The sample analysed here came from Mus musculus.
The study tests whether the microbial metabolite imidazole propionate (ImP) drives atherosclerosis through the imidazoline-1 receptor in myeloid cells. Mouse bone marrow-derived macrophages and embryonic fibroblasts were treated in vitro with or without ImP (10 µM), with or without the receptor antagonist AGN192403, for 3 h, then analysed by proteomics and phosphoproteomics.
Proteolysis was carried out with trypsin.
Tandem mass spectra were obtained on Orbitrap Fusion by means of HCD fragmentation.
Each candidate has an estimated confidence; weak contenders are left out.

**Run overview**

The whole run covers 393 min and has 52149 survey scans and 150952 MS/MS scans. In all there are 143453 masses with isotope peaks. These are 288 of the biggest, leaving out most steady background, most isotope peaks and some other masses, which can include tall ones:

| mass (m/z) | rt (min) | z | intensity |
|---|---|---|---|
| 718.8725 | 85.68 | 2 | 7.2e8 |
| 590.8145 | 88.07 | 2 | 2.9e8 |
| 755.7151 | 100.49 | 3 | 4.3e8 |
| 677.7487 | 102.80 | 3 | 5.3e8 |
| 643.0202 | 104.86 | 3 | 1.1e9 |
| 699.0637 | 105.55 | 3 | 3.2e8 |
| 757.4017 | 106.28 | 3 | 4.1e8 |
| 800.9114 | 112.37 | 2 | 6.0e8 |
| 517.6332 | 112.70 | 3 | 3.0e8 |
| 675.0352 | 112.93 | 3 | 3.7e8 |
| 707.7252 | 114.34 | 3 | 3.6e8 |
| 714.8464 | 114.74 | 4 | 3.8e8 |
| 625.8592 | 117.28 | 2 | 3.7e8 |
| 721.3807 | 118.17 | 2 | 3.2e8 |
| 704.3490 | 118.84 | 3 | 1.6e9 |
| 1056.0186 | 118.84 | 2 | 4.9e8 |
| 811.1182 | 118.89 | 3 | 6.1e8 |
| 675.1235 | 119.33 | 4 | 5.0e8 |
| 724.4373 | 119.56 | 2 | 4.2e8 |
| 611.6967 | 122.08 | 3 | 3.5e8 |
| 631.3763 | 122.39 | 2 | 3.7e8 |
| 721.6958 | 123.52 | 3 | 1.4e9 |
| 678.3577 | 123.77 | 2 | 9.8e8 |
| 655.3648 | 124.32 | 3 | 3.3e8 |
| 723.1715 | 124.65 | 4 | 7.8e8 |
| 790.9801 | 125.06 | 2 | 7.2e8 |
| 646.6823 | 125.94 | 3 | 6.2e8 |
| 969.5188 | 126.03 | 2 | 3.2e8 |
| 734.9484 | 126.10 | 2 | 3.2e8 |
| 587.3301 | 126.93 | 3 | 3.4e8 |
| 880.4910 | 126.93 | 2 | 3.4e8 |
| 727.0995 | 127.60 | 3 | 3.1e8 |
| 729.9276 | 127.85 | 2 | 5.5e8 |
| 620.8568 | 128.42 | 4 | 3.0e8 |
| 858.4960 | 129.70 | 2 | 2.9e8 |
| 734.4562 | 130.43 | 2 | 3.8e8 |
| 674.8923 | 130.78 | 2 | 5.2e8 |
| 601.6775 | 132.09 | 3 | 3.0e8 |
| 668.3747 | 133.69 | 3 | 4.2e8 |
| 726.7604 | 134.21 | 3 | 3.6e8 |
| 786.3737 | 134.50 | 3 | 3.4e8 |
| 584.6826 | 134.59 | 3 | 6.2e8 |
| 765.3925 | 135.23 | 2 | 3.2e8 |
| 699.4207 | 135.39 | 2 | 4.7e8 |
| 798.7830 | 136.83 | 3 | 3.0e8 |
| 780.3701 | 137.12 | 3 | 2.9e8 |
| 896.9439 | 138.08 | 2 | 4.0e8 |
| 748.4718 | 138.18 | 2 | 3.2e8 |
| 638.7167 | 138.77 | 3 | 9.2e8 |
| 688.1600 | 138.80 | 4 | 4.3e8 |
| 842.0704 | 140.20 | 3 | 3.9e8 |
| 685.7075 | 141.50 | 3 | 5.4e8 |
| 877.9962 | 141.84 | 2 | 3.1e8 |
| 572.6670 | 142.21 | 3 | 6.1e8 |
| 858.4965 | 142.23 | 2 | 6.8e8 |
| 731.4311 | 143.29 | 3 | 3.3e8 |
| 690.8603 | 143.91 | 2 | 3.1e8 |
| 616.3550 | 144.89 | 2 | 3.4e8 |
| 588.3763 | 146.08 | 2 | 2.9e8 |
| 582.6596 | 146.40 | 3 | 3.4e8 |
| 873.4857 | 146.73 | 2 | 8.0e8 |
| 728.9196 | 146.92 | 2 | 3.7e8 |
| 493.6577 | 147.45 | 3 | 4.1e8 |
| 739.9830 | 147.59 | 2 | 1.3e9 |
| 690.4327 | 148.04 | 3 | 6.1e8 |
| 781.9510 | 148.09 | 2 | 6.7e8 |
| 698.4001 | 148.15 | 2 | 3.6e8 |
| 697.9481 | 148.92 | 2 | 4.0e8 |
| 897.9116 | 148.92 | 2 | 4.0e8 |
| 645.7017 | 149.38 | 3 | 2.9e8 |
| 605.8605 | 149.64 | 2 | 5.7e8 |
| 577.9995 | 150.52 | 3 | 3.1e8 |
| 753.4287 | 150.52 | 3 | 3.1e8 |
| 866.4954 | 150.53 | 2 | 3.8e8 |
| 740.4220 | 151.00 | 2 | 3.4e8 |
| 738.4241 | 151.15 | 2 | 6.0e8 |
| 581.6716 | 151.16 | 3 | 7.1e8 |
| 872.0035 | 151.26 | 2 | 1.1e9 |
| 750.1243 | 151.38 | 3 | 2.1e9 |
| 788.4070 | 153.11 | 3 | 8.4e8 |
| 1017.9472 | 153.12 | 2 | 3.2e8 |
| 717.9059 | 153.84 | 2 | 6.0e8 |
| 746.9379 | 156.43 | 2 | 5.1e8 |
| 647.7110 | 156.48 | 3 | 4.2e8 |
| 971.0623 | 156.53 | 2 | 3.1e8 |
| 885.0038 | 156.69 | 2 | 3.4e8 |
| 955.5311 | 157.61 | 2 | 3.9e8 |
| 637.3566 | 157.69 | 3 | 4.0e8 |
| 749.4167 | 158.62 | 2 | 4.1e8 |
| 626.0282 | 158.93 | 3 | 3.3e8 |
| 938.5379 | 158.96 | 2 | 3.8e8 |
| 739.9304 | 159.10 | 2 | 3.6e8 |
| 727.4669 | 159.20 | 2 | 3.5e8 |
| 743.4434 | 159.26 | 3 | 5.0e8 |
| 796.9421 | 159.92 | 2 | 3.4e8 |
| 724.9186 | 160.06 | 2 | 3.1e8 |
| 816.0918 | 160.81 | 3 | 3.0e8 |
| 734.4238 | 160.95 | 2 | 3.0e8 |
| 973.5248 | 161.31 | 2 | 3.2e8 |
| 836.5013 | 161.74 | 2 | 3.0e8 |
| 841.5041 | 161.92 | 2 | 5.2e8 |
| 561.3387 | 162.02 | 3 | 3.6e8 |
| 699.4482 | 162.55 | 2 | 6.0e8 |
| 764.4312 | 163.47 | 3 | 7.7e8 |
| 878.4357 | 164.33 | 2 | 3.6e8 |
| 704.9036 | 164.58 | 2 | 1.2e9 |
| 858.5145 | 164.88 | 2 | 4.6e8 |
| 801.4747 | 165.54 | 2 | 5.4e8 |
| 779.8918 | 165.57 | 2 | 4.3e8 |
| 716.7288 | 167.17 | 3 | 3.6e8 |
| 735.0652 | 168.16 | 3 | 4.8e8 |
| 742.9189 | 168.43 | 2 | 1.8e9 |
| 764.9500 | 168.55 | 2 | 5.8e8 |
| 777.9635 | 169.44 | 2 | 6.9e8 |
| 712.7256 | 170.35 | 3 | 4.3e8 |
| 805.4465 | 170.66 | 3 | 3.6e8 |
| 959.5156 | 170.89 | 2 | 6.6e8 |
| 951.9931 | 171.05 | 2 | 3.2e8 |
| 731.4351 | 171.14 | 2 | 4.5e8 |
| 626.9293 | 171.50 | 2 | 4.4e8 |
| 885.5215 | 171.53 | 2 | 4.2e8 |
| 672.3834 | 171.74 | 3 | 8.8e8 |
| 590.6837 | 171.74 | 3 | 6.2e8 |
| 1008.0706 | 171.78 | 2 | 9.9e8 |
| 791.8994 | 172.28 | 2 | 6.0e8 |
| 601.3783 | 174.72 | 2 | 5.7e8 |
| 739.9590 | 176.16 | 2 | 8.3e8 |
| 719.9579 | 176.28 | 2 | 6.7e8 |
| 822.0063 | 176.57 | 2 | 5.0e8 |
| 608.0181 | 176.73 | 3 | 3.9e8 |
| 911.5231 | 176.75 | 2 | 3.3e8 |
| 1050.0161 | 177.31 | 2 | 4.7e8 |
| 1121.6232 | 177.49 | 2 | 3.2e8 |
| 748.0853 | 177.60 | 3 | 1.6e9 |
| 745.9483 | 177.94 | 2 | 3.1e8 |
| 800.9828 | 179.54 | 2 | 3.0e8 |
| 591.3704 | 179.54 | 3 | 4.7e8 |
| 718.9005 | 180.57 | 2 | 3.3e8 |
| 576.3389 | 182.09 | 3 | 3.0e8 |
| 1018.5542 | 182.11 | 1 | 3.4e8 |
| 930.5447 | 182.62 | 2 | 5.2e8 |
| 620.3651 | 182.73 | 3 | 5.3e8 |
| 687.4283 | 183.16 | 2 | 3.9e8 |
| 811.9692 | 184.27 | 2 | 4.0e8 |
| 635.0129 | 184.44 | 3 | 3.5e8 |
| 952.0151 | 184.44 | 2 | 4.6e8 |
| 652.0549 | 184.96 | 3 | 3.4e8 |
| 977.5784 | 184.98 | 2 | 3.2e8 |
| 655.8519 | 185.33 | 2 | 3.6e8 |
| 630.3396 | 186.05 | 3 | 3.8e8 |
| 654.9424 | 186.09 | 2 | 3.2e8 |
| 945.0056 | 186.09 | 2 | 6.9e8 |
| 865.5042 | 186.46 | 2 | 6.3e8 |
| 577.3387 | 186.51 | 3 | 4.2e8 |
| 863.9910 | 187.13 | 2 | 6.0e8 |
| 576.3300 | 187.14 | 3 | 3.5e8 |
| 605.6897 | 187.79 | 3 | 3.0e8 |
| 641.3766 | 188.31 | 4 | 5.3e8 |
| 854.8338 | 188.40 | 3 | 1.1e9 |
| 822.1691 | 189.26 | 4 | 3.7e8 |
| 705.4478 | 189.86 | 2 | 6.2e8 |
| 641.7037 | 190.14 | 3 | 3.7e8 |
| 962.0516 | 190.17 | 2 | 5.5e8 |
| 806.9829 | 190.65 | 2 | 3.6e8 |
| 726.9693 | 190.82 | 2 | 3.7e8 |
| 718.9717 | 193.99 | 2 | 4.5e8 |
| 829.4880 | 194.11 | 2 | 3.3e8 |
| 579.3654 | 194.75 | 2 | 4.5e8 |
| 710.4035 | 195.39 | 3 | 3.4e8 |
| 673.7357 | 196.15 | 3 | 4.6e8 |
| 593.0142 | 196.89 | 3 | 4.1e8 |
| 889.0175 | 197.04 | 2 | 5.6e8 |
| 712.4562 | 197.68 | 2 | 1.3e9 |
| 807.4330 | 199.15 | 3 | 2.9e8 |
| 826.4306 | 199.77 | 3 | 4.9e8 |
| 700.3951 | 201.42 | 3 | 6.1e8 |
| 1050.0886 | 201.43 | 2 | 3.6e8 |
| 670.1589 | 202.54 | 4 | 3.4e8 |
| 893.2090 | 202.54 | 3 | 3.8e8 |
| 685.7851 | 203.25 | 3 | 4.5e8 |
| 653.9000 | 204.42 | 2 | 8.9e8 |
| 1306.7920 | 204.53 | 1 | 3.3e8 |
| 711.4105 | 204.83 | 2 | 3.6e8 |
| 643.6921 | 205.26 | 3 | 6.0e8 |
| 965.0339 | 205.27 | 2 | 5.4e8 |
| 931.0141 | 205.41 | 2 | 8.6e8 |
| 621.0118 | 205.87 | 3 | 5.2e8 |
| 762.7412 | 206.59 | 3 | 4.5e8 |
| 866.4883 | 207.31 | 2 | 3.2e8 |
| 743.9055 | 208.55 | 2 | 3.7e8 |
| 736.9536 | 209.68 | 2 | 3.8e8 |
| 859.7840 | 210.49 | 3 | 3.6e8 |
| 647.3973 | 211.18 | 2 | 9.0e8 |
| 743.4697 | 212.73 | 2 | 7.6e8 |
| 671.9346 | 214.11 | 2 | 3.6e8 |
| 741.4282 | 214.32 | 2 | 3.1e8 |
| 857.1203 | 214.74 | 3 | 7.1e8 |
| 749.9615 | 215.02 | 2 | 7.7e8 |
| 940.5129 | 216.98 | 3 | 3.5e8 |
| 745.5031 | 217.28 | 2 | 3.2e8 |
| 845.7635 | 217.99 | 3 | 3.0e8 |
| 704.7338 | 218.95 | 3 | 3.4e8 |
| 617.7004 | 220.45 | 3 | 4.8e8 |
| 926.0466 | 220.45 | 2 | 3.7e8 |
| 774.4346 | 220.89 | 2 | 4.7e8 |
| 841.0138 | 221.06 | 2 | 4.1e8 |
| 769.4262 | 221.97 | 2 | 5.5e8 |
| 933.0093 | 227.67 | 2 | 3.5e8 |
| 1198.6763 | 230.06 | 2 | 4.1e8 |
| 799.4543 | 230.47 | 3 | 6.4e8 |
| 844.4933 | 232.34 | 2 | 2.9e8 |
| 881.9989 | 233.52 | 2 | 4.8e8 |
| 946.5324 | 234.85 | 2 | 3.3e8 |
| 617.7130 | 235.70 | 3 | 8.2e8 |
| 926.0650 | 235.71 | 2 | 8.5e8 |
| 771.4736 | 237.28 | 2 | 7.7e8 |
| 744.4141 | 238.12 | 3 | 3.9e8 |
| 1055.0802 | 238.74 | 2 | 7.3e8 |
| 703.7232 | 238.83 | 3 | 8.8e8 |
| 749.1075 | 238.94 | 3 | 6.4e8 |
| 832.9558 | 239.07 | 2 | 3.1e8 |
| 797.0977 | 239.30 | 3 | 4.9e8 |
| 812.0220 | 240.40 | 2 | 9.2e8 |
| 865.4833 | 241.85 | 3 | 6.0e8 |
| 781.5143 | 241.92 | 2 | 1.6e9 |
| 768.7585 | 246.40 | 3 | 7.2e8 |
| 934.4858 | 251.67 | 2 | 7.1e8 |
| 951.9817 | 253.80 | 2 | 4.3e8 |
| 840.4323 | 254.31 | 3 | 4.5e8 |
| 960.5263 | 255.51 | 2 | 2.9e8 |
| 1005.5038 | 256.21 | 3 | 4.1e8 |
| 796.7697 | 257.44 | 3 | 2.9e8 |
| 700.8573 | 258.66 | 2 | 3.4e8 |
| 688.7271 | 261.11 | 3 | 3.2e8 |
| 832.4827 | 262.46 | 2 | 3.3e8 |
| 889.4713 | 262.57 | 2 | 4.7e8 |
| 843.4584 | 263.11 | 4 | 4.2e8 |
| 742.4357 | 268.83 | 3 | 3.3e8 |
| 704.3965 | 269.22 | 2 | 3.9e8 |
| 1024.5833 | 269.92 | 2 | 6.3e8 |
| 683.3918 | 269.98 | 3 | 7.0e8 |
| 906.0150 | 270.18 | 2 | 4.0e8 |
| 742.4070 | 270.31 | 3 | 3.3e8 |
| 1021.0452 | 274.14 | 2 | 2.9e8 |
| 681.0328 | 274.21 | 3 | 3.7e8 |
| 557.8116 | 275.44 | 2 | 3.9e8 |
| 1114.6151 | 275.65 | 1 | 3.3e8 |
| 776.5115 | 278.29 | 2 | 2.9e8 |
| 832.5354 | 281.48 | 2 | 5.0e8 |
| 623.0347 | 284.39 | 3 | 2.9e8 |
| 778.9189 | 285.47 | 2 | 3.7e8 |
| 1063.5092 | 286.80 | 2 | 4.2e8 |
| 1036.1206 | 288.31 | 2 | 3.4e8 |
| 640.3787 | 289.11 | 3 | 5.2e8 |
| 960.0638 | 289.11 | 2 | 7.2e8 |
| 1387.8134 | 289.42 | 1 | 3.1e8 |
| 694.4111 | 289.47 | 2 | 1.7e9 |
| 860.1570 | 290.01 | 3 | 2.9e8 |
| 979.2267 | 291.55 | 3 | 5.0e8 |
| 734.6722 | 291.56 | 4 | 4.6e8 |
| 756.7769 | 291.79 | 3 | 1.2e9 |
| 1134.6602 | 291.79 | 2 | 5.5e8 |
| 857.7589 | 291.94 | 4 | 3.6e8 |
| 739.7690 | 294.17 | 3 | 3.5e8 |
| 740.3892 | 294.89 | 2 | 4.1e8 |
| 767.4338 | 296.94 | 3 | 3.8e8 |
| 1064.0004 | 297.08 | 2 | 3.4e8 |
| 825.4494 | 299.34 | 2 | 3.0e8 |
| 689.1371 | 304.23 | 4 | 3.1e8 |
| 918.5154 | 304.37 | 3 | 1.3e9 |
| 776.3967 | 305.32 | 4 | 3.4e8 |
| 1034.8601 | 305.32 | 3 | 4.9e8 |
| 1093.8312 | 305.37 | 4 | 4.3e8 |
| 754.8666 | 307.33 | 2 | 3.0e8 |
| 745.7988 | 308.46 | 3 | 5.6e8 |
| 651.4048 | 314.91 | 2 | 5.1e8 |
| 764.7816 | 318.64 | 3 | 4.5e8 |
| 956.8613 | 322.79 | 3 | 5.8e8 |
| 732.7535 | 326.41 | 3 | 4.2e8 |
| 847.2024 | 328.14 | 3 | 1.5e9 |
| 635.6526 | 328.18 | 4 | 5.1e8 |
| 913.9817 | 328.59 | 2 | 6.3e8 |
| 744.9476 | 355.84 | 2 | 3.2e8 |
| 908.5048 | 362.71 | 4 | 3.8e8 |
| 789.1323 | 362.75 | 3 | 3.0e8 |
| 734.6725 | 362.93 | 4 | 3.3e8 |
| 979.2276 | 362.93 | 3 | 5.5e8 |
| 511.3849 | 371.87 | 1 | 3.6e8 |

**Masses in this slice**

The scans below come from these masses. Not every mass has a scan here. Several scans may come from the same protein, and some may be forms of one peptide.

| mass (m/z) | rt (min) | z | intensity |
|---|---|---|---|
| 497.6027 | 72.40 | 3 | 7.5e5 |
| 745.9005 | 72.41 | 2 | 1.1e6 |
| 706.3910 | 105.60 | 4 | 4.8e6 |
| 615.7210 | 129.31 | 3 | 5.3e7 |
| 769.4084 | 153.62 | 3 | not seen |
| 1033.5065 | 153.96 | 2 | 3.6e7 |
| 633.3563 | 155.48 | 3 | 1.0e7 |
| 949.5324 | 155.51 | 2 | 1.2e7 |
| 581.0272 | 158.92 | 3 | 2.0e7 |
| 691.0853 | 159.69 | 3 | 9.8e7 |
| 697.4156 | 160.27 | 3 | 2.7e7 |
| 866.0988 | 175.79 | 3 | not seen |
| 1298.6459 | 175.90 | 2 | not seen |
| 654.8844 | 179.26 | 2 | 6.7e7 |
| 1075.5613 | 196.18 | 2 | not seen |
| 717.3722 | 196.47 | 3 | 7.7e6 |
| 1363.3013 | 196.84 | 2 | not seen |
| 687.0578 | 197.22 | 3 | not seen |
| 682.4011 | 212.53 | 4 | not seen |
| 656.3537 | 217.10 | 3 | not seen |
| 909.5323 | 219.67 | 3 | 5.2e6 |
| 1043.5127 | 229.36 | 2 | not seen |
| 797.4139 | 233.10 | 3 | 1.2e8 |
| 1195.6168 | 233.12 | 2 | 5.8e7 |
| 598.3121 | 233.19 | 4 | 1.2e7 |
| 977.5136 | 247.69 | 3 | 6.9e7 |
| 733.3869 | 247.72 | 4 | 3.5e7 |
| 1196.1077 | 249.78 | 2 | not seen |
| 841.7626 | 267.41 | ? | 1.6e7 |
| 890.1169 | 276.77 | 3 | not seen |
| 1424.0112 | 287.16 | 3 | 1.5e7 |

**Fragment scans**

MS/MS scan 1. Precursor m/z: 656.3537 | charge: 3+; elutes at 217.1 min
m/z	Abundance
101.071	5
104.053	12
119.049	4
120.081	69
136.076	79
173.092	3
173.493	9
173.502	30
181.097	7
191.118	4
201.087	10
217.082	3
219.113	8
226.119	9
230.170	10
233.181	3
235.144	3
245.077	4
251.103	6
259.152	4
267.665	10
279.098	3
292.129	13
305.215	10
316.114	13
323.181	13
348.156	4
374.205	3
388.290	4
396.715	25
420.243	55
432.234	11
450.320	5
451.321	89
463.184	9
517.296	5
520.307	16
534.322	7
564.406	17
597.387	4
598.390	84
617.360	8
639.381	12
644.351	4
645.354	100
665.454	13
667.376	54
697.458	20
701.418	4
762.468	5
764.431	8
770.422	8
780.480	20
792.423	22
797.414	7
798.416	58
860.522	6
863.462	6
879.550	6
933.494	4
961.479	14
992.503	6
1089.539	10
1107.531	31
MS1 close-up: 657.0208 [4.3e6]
Peak labels:
101.071: Imm-Q
120.081: Imm-F
136.076: Imm-Y
173.092: internal AE-CO
191.118: internal FA-CO
201.087: internal AE
217.082: internal ED-CO
219.113: internal FA
226.119: internal PQ
245.077: internal ED
251.103: internal DY-CO
279.098: internal DY
305.215: intact tag
316.114: internal AED
348.156: internal FAE
420.243: b1+
451.321: y1+
463.184: internal FAED
517.296: b2+
598.390: y2+
617.360: a3+
645.354: b3+
697.458: y3+
764.431: a4+
792.423: b4+
860.522: y4+
863.462: b5+
992.503: b6+
1107.531: b7+
Top candidate: (tmtpro)-DPQFAEDYVFK(tmtpro) (very high)
Protein: 5'-3' exoribonuclease 2 (Xrn2, Q9DBR1)
Further peaks fit a co-eluting peptide: (tmtpro)-TNFMYQVDTLK(tmtpro), charge 3, m/z 656.70; its peaks: b2+ 520.307, y2+ 564.406, y3+ 665.454, b3+ 667.376, y4+ 780.480, b4+ 798.416, y5+ 879.550, b5+ 961.479, b6+ 1089.539

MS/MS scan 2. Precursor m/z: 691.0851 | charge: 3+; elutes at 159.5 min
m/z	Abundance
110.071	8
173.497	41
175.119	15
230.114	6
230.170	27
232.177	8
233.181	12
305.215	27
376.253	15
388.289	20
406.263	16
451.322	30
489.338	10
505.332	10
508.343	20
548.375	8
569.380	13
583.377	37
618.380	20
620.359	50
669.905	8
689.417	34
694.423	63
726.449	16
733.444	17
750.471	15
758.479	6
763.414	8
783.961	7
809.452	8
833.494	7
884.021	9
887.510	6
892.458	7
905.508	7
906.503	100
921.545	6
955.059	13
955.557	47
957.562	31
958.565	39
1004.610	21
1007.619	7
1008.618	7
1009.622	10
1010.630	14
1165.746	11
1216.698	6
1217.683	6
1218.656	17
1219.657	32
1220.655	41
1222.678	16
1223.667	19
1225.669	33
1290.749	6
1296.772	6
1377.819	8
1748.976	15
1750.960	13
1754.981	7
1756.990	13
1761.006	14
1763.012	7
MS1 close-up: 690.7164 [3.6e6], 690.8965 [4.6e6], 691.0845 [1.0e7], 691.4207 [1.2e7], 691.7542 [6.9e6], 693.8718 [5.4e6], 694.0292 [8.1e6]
Peak labels:
305.215: intact tag
406.263: b1+
451.322: y1+
505.332: b2+
508.343: y2+
583.377: b5++
620.359: b3+
669.905: y6++
689.417: b7++
694.423: y3+
726.449: y7++
733.444: b4+
758.479: internal DLK(tmtpro)P
783.961: y8++
809.452: y4+
833.494: y9++
906.503: y5+
1165.746: b5+
1377.819: b7+
Top candidate: (tmtpro)-TVDLK(tmtpro)PDWGK(tmtpro) (very high)
Protein: Stress-induced-phosphoprotein 1 (Stip1, Q60864)

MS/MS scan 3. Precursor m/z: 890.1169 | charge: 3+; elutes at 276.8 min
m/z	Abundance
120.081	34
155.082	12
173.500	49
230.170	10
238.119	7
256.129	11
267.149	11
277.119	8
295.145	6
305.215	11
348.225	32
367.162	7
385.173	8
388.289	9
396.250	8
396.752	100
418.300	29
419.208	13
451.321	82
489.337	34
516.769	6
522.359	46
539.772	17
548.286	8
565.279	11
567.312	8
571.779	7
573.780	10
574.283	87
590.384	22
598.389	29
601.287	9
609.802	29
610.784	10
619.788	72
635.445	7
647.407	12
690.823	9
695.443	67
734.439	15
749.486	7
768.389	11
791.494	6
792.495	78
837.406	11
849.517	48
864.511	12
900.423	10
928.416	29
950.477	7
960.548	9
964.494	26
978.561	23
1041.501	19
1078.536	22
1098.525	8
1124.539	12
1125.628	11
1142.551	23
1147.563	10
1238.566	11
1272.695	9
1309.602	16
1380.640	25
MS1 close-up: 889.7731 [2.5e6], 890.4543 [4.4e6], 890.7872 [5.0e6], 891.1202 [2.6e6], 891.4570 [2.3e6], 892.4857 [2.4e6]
Peak labels:
120.081: Imm-F
238.119: internal TPG-H2O
256.129: internal TPG
305.215: intact tag
385.173: internal PGTE
451.321: y1+
522.359: y2+
567.312: b2+
635.445: y3+
749.486: y4+
768.389: b4+
864.511: y5+
900.423: a5+
928.416: b5+
1041.501: b6+
1124.539: b7-H2O+
1142.551: b7+
1380.640: b10-NH3+
Top candidate: (tmtpro)-FDSNC(cam)ITPGTEFMDNLAK(tmtpro) (very high)
Protein: 5'-3' exoribonuclease 2 (Xrn2, Q9DBR1)

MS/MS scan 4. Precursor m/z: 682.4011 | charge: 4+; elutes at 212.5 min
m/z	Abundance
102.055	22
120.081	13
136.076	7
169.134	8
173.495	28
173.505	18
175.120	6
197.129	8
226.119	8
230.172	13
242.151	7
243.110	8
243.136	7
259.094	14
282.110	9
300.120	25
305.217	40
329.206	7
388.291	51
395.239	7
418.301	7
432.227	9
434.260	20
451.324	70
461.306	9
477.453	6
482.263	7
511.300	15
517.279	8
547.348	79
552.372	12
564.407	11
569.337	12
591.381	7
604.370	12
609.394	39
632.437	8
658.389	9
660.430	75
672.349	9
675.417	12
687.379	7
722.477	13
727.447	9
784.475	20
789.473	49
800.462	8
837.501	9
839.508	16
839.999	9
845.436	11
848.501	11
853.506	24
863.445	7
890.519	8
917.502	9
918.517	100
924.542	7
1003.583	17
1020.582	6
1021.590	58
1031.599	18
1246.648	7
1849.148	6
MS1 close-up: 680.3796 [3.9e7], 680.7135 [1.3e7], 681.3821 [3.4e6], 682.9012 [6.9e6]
Peak labels:
102.055: Imm-E
242.151: internal LQ
243.110: internal QN
243.136: internal IE
259.094: internal EQ(deam)
282.110: internal PSD-H2O
300.120: internal PSD
305.217: intact tag
434.260: b1+
451.324: y1+
511.300: y7++
547.348: b2+
552.372: y2+
591.381: y3-H2O+
609.394: y3+
632.437: a3+
660.430: b3+
675.417: internal QNK(tmtpro)
722.477: y4+
727.447: y8++
784.475: y9++
789.473: b4+
837.501: y5+
839.508: y10-H2O++
839.999: y10-NH3++
848.501: y10++
853.506: b9++
890.519: a5+
918.517: b5+
924.542: y6+
1003.583: y7-H2O+
1021.590: y7+
1031.599: b6+
Top candidate: (tmtpro)-ELIEQ(deam)LQNK(tmtpro)PSDLGTK(tmtpro) (very high)
Protein: Stress-induced-phosphoprotein 1 (Stip1, Q60864)

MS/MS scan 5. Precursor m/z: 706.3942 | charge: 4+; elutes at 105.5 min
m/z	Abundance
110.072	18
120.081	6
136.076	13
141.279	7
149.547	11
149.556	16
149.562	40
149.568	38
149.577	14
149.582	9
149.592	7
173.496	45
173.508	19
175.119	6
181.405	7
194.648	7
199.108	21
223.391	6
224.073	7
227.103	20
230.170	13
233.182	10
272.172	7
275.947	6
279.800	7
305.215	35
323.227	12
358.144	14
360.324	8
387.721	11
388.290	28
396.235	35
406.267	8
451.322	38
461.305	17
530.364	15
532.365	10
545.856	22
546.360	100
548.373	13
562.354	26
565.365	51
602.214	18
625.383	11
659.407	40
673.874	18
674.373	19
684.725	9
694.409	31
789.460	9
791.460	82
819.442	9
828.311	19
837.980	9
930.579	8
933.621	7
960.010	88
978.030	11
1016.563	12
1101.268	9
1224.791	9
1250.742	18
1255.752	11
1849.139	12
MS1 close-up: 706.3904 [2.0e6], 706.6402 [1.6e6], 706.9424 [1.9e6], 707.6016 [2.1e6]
Peak labels:
199.108: internal EP-CO
227.103: internal EP
305.215: intact tag
358.144: internal EPM
387.721: y4-NH3++
396.235: y4++
451.322: y1+
530.364: internal PK(tmtpro)
546.360: b4++
562.354: b2+
565.365: y2+
602.214: internal PMEED
659.407: b3+
694.409: y3+
791.460: y4+
837.980: b9++
960.010: b11++
1016.563: b12++
Top candidate: K(tmtpro)EPK(tmtpro)PEPMEEDLPENK(tmtpro) (low); (tmtpro)-KEPK(tmtpro)PEPMEEDLPENK(tmtpro) (very low)
Positional isomers that this scan does not fully resolve.
Protein: Stress-induced-phosphoprotein 1 (Stip1, Q60864)

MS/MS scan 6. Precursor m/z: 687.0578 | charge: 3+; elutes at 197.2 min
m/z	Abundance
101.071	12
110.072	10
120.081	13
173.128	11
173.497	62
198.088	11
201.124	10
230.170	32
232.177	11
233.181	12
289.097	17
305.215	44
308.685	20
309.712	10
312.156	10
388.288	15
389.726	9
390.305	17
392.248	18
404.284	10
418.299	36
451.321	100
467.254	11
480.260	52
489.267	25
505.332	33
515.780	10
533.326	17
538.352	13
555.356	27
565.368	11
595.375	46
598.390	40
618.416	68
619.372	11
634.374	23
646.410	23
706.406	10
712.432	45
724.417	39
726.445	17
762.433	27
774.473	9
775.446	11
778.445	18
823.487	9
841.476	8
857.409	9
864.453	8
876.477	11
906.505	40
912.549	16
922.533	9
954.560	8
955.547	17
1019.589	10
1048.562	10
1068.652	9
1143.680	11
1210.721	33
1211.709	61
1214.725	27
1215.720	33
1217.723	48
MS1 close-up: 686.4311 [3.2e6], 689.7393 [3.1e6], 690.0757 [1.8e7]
Peak labels:
101.071: Imm-Q
120.081: Imm-F
305.215: intact tag
392.248: a1+
451.321: y1+
505.332: a2+
533.326: b2+
598.390: y2+
634.374: b3+
712.432: y3+
762.433: b4+
876.477: b5+
912.549: y5+
1048.562: b7+
Top candidate: (tmtpro)-DLTQNTAVSINFK(tmtpro) (high)
Protein: 5'-3' exoribonuclease 2 (Xrn2, Q9DBR1)
Further peaks fit a co-eluting peptide: (tmtpro)-SIIC(cam)QIDTVEGSK(tmtpro), charge 3, m/z 686.72; its peaks: y2+ 538.352, y3+ 595.375, b3+ 618.416, y4+ 724.417, b4+ 778.445, y5+ 823.487, b5+ 906.505, b6+ 1019.589

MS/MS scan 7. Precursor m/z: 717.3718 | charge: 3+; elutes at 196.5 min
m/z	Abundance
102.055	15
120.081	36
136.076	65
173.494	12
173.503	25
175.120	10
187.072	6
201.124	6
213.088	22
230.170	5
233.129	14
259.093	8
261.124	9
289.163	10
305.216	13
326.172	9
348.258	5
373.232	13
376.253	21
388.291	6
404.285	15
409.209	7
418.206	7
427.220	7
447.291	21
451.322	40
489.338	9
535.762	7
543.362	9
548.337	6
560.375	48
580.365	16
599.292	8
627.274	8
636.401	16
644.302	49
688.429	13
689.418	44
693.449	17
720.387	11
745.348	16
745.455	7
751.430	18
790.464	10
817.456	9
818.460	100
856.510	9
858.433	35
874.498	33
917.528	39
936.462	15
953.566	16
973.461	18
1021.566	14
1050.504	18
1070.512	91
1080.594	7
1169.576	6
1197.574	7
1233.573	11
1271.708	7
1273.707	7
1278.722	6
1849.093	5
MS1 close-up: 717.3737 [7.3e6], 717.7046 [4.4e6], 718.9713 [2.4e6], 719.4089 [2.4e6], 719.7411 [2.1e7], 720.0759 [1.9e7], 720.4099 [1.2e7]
Peak labels:
102.055: Imm-E
136.076: Imm-Y
175.120: y1+
213.088: internal PD
233.129: internal YP-CO
259.093: internal EE
261.124: internal YP
289.163: y2+
305.216: intact tag
326.172: internal PDL
348.258: a1+
376.253: b1+
418.206: y3+
427.220: internal PDLT
447.291: b2+
535.762: y9++
560.375: b3+
627.274: y5-NH3+
644.302: y5+
689.418: b4+
745.348: y6+
790.464: a5+
818.460: b5+
858.433: y7+
917.528: b6+
973.461: y8+
1070.512: y9+
1080.594: b7+
1233.573: y10+
Top candidate: (tmtpro)-AALEEVYPDLTPEENR (very high)
Protein: 5'-3' exoribonuclease 2 (Xrn2, Q9DBR1)
Further peaks fit a co-eluting peptide: (tmtpro)-ALAQGEFYTLDGQK(tmtpro), charge 3, m/z 717.07; its peaks: y1+ 451.322, b2+ 489.338, y3+ 636.401, b4+ 688.429, b5+ 745.455, y4+ 751.430, b6+ 874.498, b7+ 1021.566

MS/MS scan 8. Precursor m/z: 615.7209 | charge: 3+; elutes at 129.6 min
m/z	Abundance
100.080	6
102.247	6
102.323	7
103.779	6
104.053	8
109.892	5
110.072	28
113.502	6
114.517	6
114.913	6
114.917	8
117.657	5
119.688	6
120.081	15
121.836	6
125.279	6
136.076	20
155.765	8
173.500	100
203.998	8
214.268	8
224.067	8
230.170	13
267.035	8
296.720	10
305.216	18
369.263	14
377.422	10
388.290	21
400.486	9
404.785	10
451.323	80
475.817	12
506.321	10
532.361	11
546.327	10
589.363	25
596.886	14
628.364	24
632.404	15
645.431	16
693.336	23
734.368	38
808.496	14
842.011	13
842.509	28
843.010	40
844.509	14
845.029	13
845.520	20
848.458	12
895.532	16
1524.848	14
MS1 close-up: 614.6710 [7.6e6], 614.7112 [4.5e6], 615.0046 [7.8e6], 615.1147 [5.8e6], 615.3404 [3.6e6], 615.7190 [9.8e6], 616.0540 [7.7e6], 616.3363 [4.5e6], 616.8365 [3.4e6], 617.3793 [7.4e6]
Peak labels:
104.053: Imm-M
305.216: intact tag
369.263: b1++
404.785: b2++
451.323: y1+
475.817: b4++
532.361: b5++
596.886: b6++
632.404: b7++
895.532: y5+
Top candidate: (tmtpro)-K(tmtpro)AAALEAMK(tmtpro) (very high)
Protein: Stress-induced-phosphoprotein 1 (Stip1, Q60864)

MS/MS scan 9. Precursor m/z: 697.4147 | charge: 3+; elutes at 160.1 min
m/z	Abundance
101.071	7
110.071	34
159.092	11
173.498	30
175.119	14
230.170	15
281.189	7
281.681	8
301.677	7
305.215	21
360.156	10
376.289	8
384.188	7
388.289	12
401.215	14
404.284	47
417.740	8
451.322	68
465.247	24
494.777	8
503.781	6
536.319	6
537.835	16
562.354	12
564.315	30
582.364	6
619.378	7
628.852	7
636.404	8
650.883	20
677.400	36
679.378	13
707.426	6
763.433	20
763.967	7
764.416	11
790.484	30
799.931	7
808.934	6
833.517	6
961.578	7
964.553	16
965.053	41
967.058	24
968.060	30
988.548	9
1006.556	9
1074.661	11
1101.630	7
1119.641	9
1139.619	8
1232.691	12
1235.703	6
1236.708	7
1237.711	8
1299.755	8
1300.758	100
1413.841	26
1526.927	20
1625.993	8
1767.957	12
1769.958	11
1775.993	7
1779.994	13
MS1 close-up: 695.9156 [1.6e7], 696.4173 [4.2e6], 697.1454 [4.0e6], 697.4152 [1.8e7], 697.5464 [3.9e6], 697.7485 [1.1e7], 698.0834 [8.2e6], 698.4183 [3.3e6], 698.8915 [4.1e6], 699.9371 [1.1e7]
Peak labels:
175.119: y1+
305.215: intact tag
564.315: y4+
677.400: y5+
707.426: b6++
763.967: b7++
1413.841: b6+
1526.927: b7+
Top candidate: (tmtpro)-YLRK(tmtpro)EDIEFIR (very low)
Protein: Aspartate--tRNA ligase, mitochondrial (Dars2, Q8BIP0), if the peptide is right

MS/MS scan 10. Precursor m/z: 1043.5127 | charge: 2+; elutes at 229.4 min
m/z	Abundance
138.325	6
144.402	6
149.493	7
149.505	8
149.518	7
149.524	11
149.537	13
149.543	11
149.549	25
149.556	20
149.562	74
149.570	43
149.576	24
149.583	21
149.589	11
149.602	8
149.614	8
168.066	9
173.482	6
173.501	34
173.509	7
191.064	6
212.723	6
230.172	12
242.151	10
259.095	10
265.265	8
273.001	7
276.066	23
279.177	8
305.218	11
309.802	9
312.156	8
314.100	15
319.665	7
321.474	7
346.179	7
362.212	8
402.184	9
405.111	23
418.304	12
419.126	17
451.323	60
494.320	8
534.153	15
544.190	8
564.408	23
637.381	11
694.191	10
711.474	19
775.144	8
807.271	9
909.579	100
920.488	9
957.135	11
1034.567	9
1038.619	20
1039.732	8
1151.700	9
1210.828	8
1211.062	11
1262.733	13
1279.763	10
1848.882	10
Peak labels:
276.066: b2+
305.218: intact tag
346.179: internal PTF
362.212: internal TFI
402.184: internal C(cam)IQ
405.111: b3+
419.126: internal C(cam)EE
451.323: y1+
534.153: b4+
564.408: y2+
694.191: b5+
711.474: y3+
807.271: b6+
909.579: y5+
1038.619: y6+
1151.700: y7+
1262.733: y8-NH3+
1279.763: y8+
Top candidate: DC(cam)EEC(cam)IQLEPTFIK(tmtpro) (very high)
Protein: Stress-induced-phosphoprotein 1 (Stip1, Q60864)

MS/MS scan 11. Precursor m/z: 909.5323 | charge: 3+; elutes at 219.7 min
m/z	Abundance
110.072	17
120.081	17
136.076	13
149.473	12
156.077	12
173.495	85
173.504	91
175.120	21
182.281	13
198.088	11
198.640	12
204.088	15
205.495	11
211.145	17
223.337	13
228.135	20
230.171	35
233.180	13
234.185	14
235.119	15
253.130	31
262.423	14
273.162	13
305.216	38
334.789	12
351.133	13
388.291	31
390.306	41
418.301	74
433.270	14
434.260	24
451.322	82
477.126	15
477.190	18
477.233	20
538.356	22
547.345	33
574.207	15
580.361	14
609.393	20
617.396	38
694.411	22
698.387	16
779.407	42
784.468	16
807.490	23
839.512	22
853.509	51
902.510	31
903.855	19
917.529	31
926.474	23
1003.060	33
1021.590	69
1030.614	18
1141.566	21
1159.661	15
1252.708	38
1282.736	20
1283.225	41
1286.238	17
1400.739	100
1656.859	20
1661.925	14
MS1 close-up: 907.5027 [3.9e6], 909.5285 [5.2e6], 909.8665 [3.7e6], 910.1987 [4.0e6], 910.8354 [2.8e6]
The same neutral mass as scan 4, in a different charge state, but 7 min later. A modification may sit on another residue here, which would move the fragments between the two sites. Recurring here: scan 4's b1+, b2+, b9++, y1+, y3+, y7+ and y9++.
Peak labels:
305.216: intact tag
434.260: b1+
451.322: y1+
547.345: b2+
609.393: y3+
617.396: internal K(tmtpro)PS
784.468: y9++
853.509: b9++
903.855: parent-NH3+++
917.529: b5+
1003.060: b12++
1021.590: y7+
1030.614: b6+
1159.661: b7+
Top candidate: (tmtpro)-ELIEQLQ(deam)NK(tmtpro)PSDLGTK(tmtpro) (very high)
Protein: Stress-induced-phosphoprotein 1 (Stip1, Q60864)

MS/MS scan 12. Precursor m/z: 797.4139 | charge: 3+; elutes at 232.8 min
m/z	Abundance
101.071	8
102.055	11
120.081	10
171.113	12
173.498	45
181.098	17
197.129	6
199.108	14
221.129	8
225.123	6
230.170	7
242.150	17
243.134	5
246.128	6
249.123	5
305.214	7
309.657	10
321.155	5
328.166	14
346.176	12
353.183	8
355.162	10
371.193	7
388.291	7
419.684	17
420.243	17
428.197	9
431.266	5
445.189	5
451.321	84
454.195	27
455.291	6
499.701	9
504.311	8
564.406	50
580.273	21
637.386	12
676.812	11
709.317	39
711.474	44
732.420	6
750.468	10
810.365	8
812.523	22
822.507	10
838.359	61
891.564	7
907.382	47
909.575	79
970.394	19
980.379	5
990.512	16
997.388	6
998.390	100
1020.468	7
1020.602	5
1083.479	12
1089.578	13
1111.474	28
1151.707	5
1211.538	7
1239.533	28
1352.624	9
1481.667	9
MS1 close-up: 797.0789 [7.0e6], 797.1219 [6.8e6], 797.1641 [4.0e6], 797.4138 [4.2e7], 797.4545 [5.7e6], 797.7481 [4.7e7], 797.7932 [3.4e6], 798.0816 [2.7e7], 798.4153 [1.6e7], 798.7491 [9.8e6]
Compared with scan 10, this peptide measures about 304.21 Da heavier. Shared peaks include scan 10's y1+, y2+, y3+, y5+ and y7+. Shifted by that mass: that scan's b2+ to 580.273, b3+ to 709.317, b4+ to 838.359, b5+ to 998.390, b6+ to 1111.474.
Peak labels:
101.071: Imm-Q
102.055: Imm-E
120.081: Imm-F
171.113: internal PT-CO
181.098: internal PT-H2O
199.108: internal PT
221.129: internal TF-CO
225.123: internal LE-H2O
242.150: internal IQ
243.134: internal LE
249.123: internal TF
305.214: intact tag
328.166: internal PTF-H2O
346.176: internal PTF
353.183: internal QLE-H2O
371.193: internal QLE
420.243: b1+
451.321: y1+
455.291: y5++
564.406: y2+
580.273: b2+
709.317: b3+
711.474: y3+
810.365: a4+
812.523: y4+
838.359: b4+
891.564: y5-H2O+
909.575: y5+
970.394: a5+
980.379: b5-H2O+
998.390: b5+
1020.602: y6-H2O+
1083.479: a6+
1111.474: b6+
1151.707: y7+
1211.538: a7+
1239.533: b7+
1352.624: b8+
1481.667: b9+
Top candidate: (tmtpro)-DC(cam)EEC(cam)IQLEPTFIK(tmtpro) (very high)
Protein: Stress-induced-phosphoprotein 1 (Stip1, Q60864)
Further peaks fit a co-eluting peptide: (tmtpro)-AQVEEEVPGPSVILGEK(tmtpro), charge 3, m/z 797.12; its peaks: b2+ 504.311, y3+ 637.386, b4+ 732.420, y4+ 750.468, b6+ 990.512, b7+ 1089.578

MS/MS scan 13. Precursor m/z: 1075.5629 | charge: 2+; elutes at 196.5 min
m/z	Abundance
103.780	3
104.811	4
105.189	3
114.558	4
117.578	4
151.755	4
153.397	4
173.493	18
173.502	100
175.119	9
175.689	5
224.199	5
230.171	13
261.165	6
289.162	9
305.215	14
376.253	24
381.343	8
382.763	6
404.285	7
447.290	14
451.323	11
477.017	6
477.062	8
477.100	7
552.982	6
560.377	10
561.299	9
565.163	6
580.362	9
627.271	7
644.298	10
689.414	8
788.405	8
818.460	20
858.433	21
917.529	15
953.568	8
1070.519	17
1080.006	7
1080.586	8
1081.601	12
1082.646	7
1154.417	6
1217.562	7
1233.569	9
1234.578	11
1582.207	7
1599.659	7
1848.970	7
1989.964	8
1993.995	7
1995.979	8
Same neutral mass as scan 7, in a different charge state and at about the same time. The peaks in common include that scan's b6+, b7+, y1+, y2+, y5+, y7+, y9+ and y10+.
Peak labels:
175.119: y1+
289.162: y2+
305.215: intact tag
376.253: b1+
447.290: b2+
560.377: b3+
627.271: y5-NH3+
644.298: y5+
689.414: b4+
818.460: b5+
858.433: y7+
917.529: b6+
1070.519: y9+
1080.586: b7+
1233.569: y10+
1234.578: y10+ M+1
Top candidate: (tmtpro)-AALEEVYPDLTPEENR (high)
Protein: 5'-3' exoribonuclease 2 (Xrn2, Q9DBR1)

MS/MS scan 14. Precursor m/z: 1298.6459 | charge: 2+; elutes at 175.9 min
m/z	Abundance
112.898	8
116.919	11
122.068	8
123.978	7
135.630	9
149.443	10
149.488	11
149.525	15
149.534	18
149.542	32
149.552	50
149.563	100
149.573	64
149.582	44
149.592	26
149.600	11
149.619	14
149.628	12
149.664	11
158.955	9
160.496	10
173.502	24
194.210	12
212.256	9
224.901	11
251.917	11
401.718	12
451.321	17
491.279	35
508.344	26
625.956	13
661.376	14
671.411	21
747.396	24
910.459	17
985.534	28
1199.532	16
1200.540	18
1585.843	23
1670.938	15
Peak labels:
451.321: y1+
491.279: b2+
508.344: y2+
671.411: y3+
747.396: b4+
910.459: b5+
985.534: y7+
1199.532: b7+
1200.540: b7+ M+1
Top candidate: (tmtpro)-ADQQYEC(cam)VAEIGEGAYGK(tmtpro) (high)
Protein: Cyclin-dependent kinase 6 (Cdk6, Q64261)

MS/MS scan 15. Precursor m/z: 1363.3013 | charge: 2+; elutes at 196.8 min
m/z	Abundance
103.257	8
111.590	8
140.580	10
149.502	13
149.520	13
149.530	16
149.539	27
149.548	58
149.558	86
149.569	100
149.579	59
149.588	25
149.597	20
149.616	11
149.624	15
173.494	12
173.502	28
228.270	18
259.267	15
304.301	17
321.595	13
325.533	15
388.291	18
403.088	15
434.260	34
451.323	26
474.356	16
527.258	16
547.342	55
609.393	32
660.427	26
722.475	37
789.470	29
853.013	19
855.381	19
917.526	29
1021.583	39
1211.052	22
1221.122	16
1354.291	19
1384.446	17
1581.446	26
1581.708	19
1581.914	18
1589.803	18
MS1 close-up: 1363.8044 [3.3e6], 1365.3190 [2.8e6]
Against scan 11, the neutral mass is about 0.99 Da lighter. The peaks in common include scan 11's b1+, b2+, b5+, y1+, y3+ and y7+. Shifted by that mass, divided by the ion's charge: that scan's b9++ to 853.013.
Peak labels:
434.260: b1+
451.323: y1+
547.342: b2+
609.393: y3+
660.427: b3+
722.475: y4+
789.470: b4+
853.013: b9++
917.526: b5+
1021.583: y7+
1354.291: parent-H2O++
Top candidate: (tmtpro)-ELIEQLQNK(tmtpro)PSDLGTK(tmtpro) (very high)
Protein: Stress-induced-phosphoprotein 1 (Stip1, Q60864)

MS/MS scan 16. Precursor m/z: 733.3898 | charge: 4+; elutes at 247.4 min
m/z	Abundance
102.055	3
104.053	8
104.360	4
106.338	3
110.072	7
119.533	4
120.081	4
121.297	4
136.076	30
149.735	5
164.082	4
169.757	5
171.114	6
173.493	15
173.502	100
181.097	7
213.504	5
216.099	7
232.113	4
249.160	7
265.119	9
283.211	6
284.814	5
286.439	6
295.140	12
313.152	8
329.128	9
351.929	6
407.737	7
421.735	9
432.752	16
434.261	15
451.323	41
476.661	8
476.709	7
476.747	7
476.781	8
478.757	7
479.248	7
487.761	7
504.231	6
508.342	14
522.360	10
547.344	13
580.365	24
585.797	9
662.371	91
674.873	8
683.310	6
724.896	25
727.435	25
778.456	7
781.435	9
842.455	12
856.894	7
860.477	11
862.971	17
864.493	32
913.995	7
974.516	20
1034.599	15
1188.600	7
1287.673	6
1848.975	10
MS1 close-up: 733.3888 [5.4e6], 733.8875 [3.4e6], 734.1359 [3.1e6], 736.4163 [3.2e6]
Peak labels:
102.055: Imm-E
104.053: Imm-M
110.072: Imm-H
120.081: Imm-F
136.076: Imm-Y
171.114: internal AV
216.099: internal TN
265.119: internal TY
295.140: internal PTN-H2O
313.152: internal PTN
432.752: y4++
434.261: b1+
451.323: y1+
547.344: b2+
580.365: y2+
662.371: b3+
724.896: y10++
727.435: y3+
781.435: y11++
842.455: b5-H2O+
860.477: b5+
862.971: y12++
864.493: y4+
974.516: b6+
1034.599: y6+
1188.600: b8-H2O+
Top candidate: (tmtpro)-ELDPTNMTYITNQAAVHFEK(tmtpro) (very high)
Protein: Stress-induced-phosphoprotein 1 (Stip1, Q60864)

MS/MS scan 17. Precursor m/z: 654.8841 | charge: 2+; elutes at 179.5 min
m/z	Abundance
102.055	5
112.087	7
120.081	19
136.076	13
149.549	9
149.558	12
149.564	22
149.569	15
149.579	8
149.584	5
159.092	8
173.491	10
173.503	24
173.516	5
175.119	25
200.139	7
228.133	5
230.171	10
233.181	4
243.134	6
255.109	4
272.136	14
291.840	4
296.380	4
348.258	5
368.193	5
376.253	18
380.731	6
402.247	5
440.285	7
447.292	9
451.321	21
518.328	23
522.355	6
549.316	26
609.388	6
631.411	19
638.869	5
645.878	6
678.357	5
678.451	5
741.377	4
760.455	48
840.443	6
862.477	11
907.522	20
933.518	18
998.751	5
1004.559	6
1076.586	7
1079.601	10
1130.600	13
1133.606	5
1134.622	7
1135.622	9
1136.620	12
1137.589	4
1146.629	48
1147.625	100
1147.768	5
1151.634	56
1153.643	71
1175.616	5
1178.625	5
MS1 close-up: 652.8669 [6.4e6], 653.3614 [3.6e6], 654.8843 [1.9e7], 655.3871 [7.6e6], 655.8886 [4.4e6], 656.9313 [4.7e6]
Peak labels:
102.055: Imm-E
112.087: Imm-R-NH3
120.081: Imm-F
175.119: y1+
272.136: y2-NH3+
348.258: a1+
376.253: b1+
402.247: y3+
447.292: b2+
518.328: b3+
549.316: y4+
631.411: b4+
645.878: parent-H2O++
678.357: y5+
760.455: b5+
862.477: y7+
907.522: b6+
933.518: y8+
Top candidate: (tmtpro)-AAALEFLNR (very high)
Protein: Stress-induced-phosphoprotein 1 (Stip1, Q60864)

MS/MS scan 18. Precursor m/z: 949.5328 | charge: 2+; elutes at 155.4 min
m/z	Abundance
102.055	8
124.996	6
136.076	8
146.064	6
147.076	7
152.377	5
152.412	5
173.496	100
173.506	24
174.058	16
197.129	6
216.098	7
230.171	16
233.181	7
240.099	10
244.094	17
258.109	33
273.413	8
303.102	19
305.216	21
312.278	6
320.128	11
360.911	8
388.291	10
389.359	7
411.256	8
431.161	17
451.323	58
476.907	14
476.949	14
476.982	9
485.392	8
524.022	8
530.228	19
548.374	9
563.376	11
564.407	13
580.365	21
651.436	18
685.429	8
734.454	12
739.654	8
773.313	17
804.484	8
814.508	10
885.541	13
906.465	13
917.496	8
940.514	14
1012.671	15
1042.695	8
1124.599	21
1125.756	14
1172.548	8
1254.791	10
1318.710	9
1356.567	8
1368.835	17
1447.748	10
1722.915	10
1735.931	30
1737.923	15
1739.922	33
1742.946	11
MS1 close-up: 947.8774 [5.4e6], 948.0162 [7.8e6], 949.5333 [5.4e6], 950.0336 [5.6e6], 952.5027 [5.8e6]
Peak labels:
102.055: Imm-E
146.064: a1+
174.058: b1+
303.102: b2+
305.216: intact tag
431.161: b3+
451.323: y1+
530.228: b4+
580.365: y2+
734.454: y7++
773.313: b6+
804.484: internal ELK(tmtpro)E
940.514: parent-H2O++
1012.671: y3+
1125.756: y4+
1254.791: y5+
1318.710: b8+
1368.835: y6+
1447.748: b9+
Top candidate: (ac)-MEQVNELK(tmtpro)EK(tmtpro) (very high)
Protein: Stress-induced-phosphoprotein 1 (Stip1, Q60864)

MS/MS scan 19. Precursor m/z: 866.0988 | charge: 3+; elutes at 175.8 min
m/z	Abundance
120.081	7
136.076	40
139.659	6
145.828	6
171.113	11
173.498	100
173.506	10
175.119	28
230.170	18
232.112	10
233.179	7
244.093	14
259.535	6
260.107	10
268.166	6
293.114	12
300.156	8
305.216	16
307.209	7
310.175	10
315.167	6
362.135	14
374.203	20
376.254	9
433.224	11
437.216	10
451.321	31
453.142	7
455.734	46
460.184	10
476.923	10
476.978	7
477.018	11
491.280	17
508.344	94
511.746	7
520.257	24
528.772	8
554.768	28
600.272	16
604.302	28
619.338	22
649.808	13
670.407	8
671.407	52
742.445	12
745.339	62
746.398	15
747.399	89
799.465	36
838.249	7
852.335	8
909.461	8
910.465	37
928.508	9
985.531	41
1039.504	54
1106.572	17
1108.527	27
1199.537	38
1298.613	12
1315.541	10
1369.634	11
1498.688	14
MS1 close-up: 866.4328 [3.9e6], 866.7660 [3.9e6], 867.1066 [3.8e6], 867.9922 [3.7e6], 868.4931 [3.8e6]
The same neutral mass as scan 14, at another charge and at about the same time. Shared peaks include that scan's b2+, b4+, b5+, b7+, y1+, y2+, y3+ and y7+.
Peak labels:
136.076: Imm-Y
171.113: internal VA
232.112: internal C(cam)V-CO
244.093: internal DQ
260.107: internal C(cam)V
293.114: internal YE
300.156: internal VAE
305.216: intact tag
376.254: b1+
451.321: y1+
460.184: internal EC(cam)VA
491.280: b2+
508.344: y2+
619.338: b3+
671.407: y3+
742.445: y4+
747.399: b4+
799.465: y5+
910.465: b5+
928.508: y6+
985.531: y7+
1039.504: b6+
1199.537: b7+
1298.613: b8+
1369.634: b9+
1498.688: b10+
Top candidate: (tmtpro)-ADQQYEC(cam)VAEIGEGAYGK(tmtpro) (very high)
Protein: Cyclin-dependent kinase 6 (Cdk6, Q64261)

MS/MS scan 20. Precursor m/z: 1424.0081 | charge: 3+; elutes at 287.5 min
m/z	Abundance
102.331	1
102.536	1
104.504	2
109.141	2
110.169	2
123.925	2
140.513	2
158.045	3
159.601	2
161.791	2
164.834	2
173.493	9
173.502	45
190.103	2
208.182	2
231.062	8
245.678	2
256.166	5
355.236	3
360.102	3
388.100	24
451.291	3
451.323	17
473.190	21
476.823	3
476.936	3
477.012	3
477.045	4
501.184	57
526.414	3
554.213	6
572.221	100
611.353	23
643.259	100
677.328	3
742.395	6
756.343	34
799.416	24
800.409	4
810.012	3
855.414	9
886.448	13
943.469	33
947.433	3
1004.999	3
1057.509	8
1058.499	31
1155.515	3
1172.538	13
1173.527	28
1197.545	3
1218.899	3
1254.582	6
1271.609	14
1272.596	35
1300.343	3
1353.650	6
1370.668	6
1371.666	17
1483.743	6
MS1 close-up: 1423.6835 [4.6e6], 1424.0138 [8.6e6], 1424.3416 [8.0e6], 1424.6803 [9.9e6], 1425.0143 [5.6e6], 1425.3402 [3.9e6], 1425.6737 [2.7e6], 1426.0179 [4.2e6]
Peak labels: none
Top candidate: unknown

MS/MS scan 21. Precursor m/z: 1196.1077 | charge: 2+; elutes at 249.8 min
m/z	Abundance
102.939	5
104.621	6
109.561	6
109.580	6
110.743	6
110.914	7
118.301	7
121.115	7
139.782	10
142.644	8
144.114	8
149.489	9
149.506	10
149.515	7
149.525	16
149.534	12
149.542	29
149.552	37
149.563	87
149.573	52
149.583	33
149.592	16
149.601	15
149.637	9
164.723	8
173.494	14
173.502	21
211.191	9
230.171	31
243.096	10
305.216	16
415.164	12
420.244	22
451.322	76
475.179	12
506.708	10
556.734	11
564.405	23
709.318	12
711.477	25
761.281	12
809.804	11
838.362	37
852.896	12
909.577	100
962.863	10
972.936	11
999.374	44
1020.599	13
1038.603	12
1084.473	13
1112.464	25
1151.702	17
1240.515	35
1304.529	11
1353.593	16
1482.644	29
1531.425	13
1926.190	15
Peak labels:
305.216: intact tag
420.244: b1+
451.322: y1+
564.405: y2+
709.318: b3+
711.477: y3+
838.362: b4+
909.577: y5+
1020.599: y6-H2O+
1151.702: y7+
1240.515: b7+
1353.593: b8+
1482.644: b9+
Top candidate: (tmtpro)-DC(cam)EEC(cam)IQ(deam)LEPTFIK(tmtpro) (very low)
Protein: Stress-induced-phosphoprotein 1 (Stip1, Q60864), if the peptide is right

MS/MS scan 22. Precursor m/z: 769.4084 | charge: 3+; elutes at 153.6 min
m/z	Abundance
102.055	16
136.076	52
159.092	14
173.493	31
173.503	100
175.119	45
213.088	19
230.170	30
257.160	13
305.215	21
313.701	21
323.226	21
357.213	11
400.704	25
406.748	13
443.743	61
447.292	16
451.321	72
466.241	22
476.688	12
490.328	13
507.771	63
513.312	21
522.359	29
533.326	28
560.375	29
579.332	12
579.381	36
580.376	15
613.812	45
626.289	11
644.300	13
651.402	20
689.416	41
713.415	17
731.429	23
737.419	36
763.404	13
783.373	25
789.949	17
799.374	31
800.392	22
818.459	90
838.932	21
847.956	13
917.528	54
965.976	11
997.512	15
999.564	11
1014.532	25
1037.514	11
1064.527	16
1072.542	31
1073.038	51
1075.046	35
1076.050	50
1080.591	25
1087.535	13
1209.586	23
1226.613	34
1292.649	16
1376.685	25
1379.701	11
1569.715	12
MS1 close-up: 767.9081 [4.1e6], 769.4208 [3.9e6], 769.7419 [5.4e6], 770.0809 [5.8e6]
Against scan 13, this peptide measures about 156.09 Da heavier. Shared peaks include that scan's b2+, b3+, b4+, b5+, b6+, b7+ and y1+. Moved by the same mass: scan 13's y7+ to 1014.532 (y8+ here), y9+ to 1226.613 (y10+ here).
Peak labels:
102.055: Imm-E
136.076: Imm-Y
175.119: y1+
305.215: intact tag
400.704: y6++
447.292: b2+
507.771: y8++
560.375: b3+
613.812: y10++
626.289: internal PEENR
689.416: b4+
763.404: parent-H2O+++
783.373: y6-NH3+
818.459: b5+
917.528: b6+
965.976: y16++
997.512: y8-NH3+
1014.532: y8+
1080.591: b7+
1209.586: y10-NH3+
1226.613: y10+
Top candidate: (tmtpro)-AALEEVYPDLTPEENRR (high)
Protein: 5'-3' exoribonuclease 2 (Xrn2, Q9DBR1)

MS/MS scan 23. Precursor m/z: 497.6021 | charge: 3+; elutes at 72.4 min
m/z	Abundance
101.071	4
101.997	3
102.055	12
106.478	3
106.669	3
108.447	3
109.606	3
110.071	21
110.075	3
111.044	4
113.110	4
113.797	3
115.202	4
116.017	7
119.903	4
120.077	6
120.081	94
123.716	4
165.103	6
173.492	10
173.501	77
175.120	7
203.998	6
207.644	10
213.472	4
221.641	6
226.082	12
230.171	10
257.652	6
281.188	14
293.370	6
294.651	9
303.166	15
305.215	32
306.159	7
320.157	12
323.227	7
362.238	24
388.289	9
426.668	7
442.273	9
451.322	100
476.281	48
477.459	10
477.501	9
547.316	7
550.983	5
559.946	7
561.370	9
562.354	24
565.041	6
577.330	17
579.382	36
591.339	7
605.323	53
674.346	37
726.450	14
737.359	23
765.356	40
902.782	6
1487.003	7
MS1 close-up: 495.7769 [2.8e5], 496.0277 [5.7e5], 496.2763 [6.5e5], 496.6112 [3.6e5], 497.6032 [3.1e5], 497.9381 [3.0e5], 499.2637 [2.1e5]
Peak labels:
101.071: Imm-Q
102.055: Imm-E
120.081: Imm-F
305.215: intact tag
362.238: b1+
451.322: y1+
476.281: b2+
561.370: y2-H2O+
562.354: y2-NH3+
577.330: a3+
579.382: y2+
605.323: b3+
726.450: y3+
737.359: a4+
765.356: b4+
Top candidate: (tmtpro)-GNEC(cam)FQK(tmtpro) (very high)
Protein: Stress-induced-phosphoprotein 1 (Stip1, Q60864)

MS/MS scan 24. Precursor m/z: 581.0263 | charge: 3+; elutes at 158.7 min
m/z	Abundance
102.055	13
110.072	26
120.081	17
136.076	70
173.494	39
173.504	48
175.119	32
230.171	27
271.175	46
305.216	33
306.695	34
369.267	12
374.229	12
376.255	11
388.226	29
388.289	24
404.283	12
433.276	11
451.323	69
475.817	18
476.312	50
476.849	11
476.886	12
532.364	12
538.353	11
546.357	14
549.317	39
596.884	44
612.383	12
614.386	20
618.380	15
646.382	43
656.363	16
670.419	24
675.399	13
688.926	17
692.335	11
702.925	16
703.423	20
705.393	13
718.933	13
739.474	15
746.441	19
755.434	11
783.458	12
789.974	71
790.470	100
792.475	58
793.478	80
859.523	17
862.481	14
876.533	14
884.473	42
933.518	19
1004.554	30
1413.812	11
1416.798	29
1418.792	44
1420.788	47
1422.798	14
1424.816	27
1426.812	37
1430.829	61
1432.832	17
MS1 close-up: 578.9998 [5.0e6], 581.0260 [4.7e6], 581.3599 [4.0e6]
Against scan 17, the neutral mass is about 432.30 Da heavier. Shared peaks include scan 17's y1+, y4+, y7+ and y8+.
Peak labels:
102.055: Imm-E
120.081: Imm-F
175.119: y1+
305.216: intact tag
369.267: b1++
475.817: b4++
532.364: b5++
549.317: y4+
596.884: b6++
670.419: b7++
862.481: y7+
933.518: y8+
1004.554: y9+
Top candidate: (tmtpro)-K(tmtpro)AAALEFLNR (high)
Protein: Stress-induced-phosphoprotein 1 (Stip1, Q60864)

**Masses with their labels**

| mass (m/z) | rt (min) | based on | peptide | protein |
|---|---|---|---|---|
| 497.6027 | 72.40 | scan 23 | (tmtpro)-GNEC(cam)FQK(tmtpro) | Stip1 |
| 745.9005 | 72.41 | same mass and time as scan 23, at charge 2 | (tmtpro)-GNEC(cam)FQK(tmtpro) | Stip1 |
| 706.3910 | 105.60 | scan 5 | K(tmtpro)EPK(tmtpro)PEPMEEDLPENK(tmtpro) (site uncertain) | Stip1 |
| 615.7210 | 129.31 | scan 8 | (tmtpro)-K(tmtpro)AAALEAMK(tmtpro) | Stip1 |
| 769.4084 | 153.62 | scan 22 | (tmtpro)-AALEEVYPDLTPEENRR | Xrn2 |
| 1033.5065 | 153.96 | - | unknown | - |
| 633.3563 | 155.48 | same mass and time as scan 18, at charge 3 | (ac)-MEQVNELK(tmtpro)EK(tmtpro) | Stip1 |
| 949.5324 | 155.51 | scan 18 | (ac)-MEQVNELK(tmtpro)EK(tmtpro) | Stip1 |
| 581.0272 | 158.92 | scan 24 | (tmtpro)-K(tmtpro)AAALEFLNR | Stip1 |
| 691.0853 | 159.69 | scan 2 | (tmtpro)-TVDLK(tmtpro)PDWGK(tmtpro) | Stip1 |
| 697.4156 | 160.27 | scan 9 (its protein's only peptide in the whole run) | (tmtpro)-YLRK(tmtpro)EDIEFIR (only a guess) | Dars2, if the peptide is right (rests on one peptide) |
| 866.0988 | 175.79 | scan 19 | (tmtpro)-ADQQYEC(cam)VAEIGEGAYGK(tmtpro) | Cdk6 |
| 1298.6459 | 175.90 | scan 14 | (tmtpro)-ADQQYEC(cam)VAEIGEGAYGK(tmtpro) | Cdk6 |
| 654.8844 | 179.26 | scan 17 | (tmtpro)-AAALEFLNR | Stip1 |
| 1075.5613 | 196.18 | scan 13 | (tmtpro)-AALEEVYPDLTPEENR | Xrn2 |
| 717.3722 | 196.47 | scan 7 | (tmtpro)-AALEEVYPDLTPEENR | Xrn2 |
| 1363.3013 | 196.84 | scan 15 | (tmtpro)-ELIEQLQNK(tmtpro)PSDLGTK(tmtpro) | Stip1 |
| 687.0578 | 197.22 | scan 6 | (tmtpro)-DLTQNTAVSINFK(tmtpro) | Xrn2 |
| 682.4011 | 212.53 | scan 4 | (tmtpro)-ELIEQ(deam)LQNK(tmtpro)PSDLGTK(tmtpro) | Stip1 |
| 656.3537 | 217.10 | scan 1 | (tmtpro)-DPQFAEDYVFK(tmtpro) | Xrn2 |
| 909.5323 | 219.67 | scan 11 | (tmtpro)-ELIEQLQ(deam)NK(tmtpro)PSDLGTK(tmtpro) | Stip1 |
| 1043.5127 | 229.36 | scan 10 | DC(cam)EEC(cam)IQLEPTFIK(tmtpro) | Stip1 |
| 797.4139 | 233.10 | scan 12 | (tmtpro)-DC(cam)EEC(cam)IQLEPTFIK(tmtpro) | Stip1 |
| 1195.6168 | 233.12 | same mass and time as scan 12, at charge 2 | (tmtpro)-DC(cam)EEC(cam)IQLEPTFIK(tmtpro) | Stip1 |
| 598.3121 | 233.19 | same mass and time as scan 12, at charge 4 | (tmtpro)-DC(cam)EEC(cam)IQLEPTFIK(tmtpro) | Stip1 |
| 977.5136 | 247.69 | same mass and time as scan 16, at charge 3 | (tmtpro)-ELDPTNMTYITNQAAVHFEK(tmtpro) | Stip1 |
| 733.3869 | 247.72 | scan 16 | (tmtpro)-ELDPTNMTYITNQAAVHFEK(tmtpro) | Stip1 |
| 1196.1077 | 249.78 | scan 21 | (tmtpro)-DC(cam)EEC(cam)IQ(deam)LEPTFIK(tmtpro) (only a guess) | Stip1, if the peptide is right |
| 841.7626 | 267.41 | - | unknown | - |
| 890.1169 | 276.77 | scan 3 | (tmtpro)-FDSNC(cam)ITPGTEFMDNLAK(tmtpro) | Xrn2 |
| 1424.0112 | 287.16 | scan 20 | unknown | - |

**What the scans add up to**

- Scans 1, 3, 6, 7, 13 and 22: 5 peptides of 5'-3' exoribonuclease 2 (Xrn2, Q9DBR1). These scans cover residues 155-172, 660-676 and 744-767 of its 951 residues.
- Scans 2, 4, 5, 8, 10, 11, 12, 15, 16, 17, 18, 23 and 24: 10 peptides of Stress-induced-phosphoprotein 1 (Stip1, Q60864). These scans cover residues 1-10, 64-73, 78-87, 154-169, 207-222, 253-272, 367-373, 416-429 and 434-442 of its 543 residues. Scan 21 may belong here too.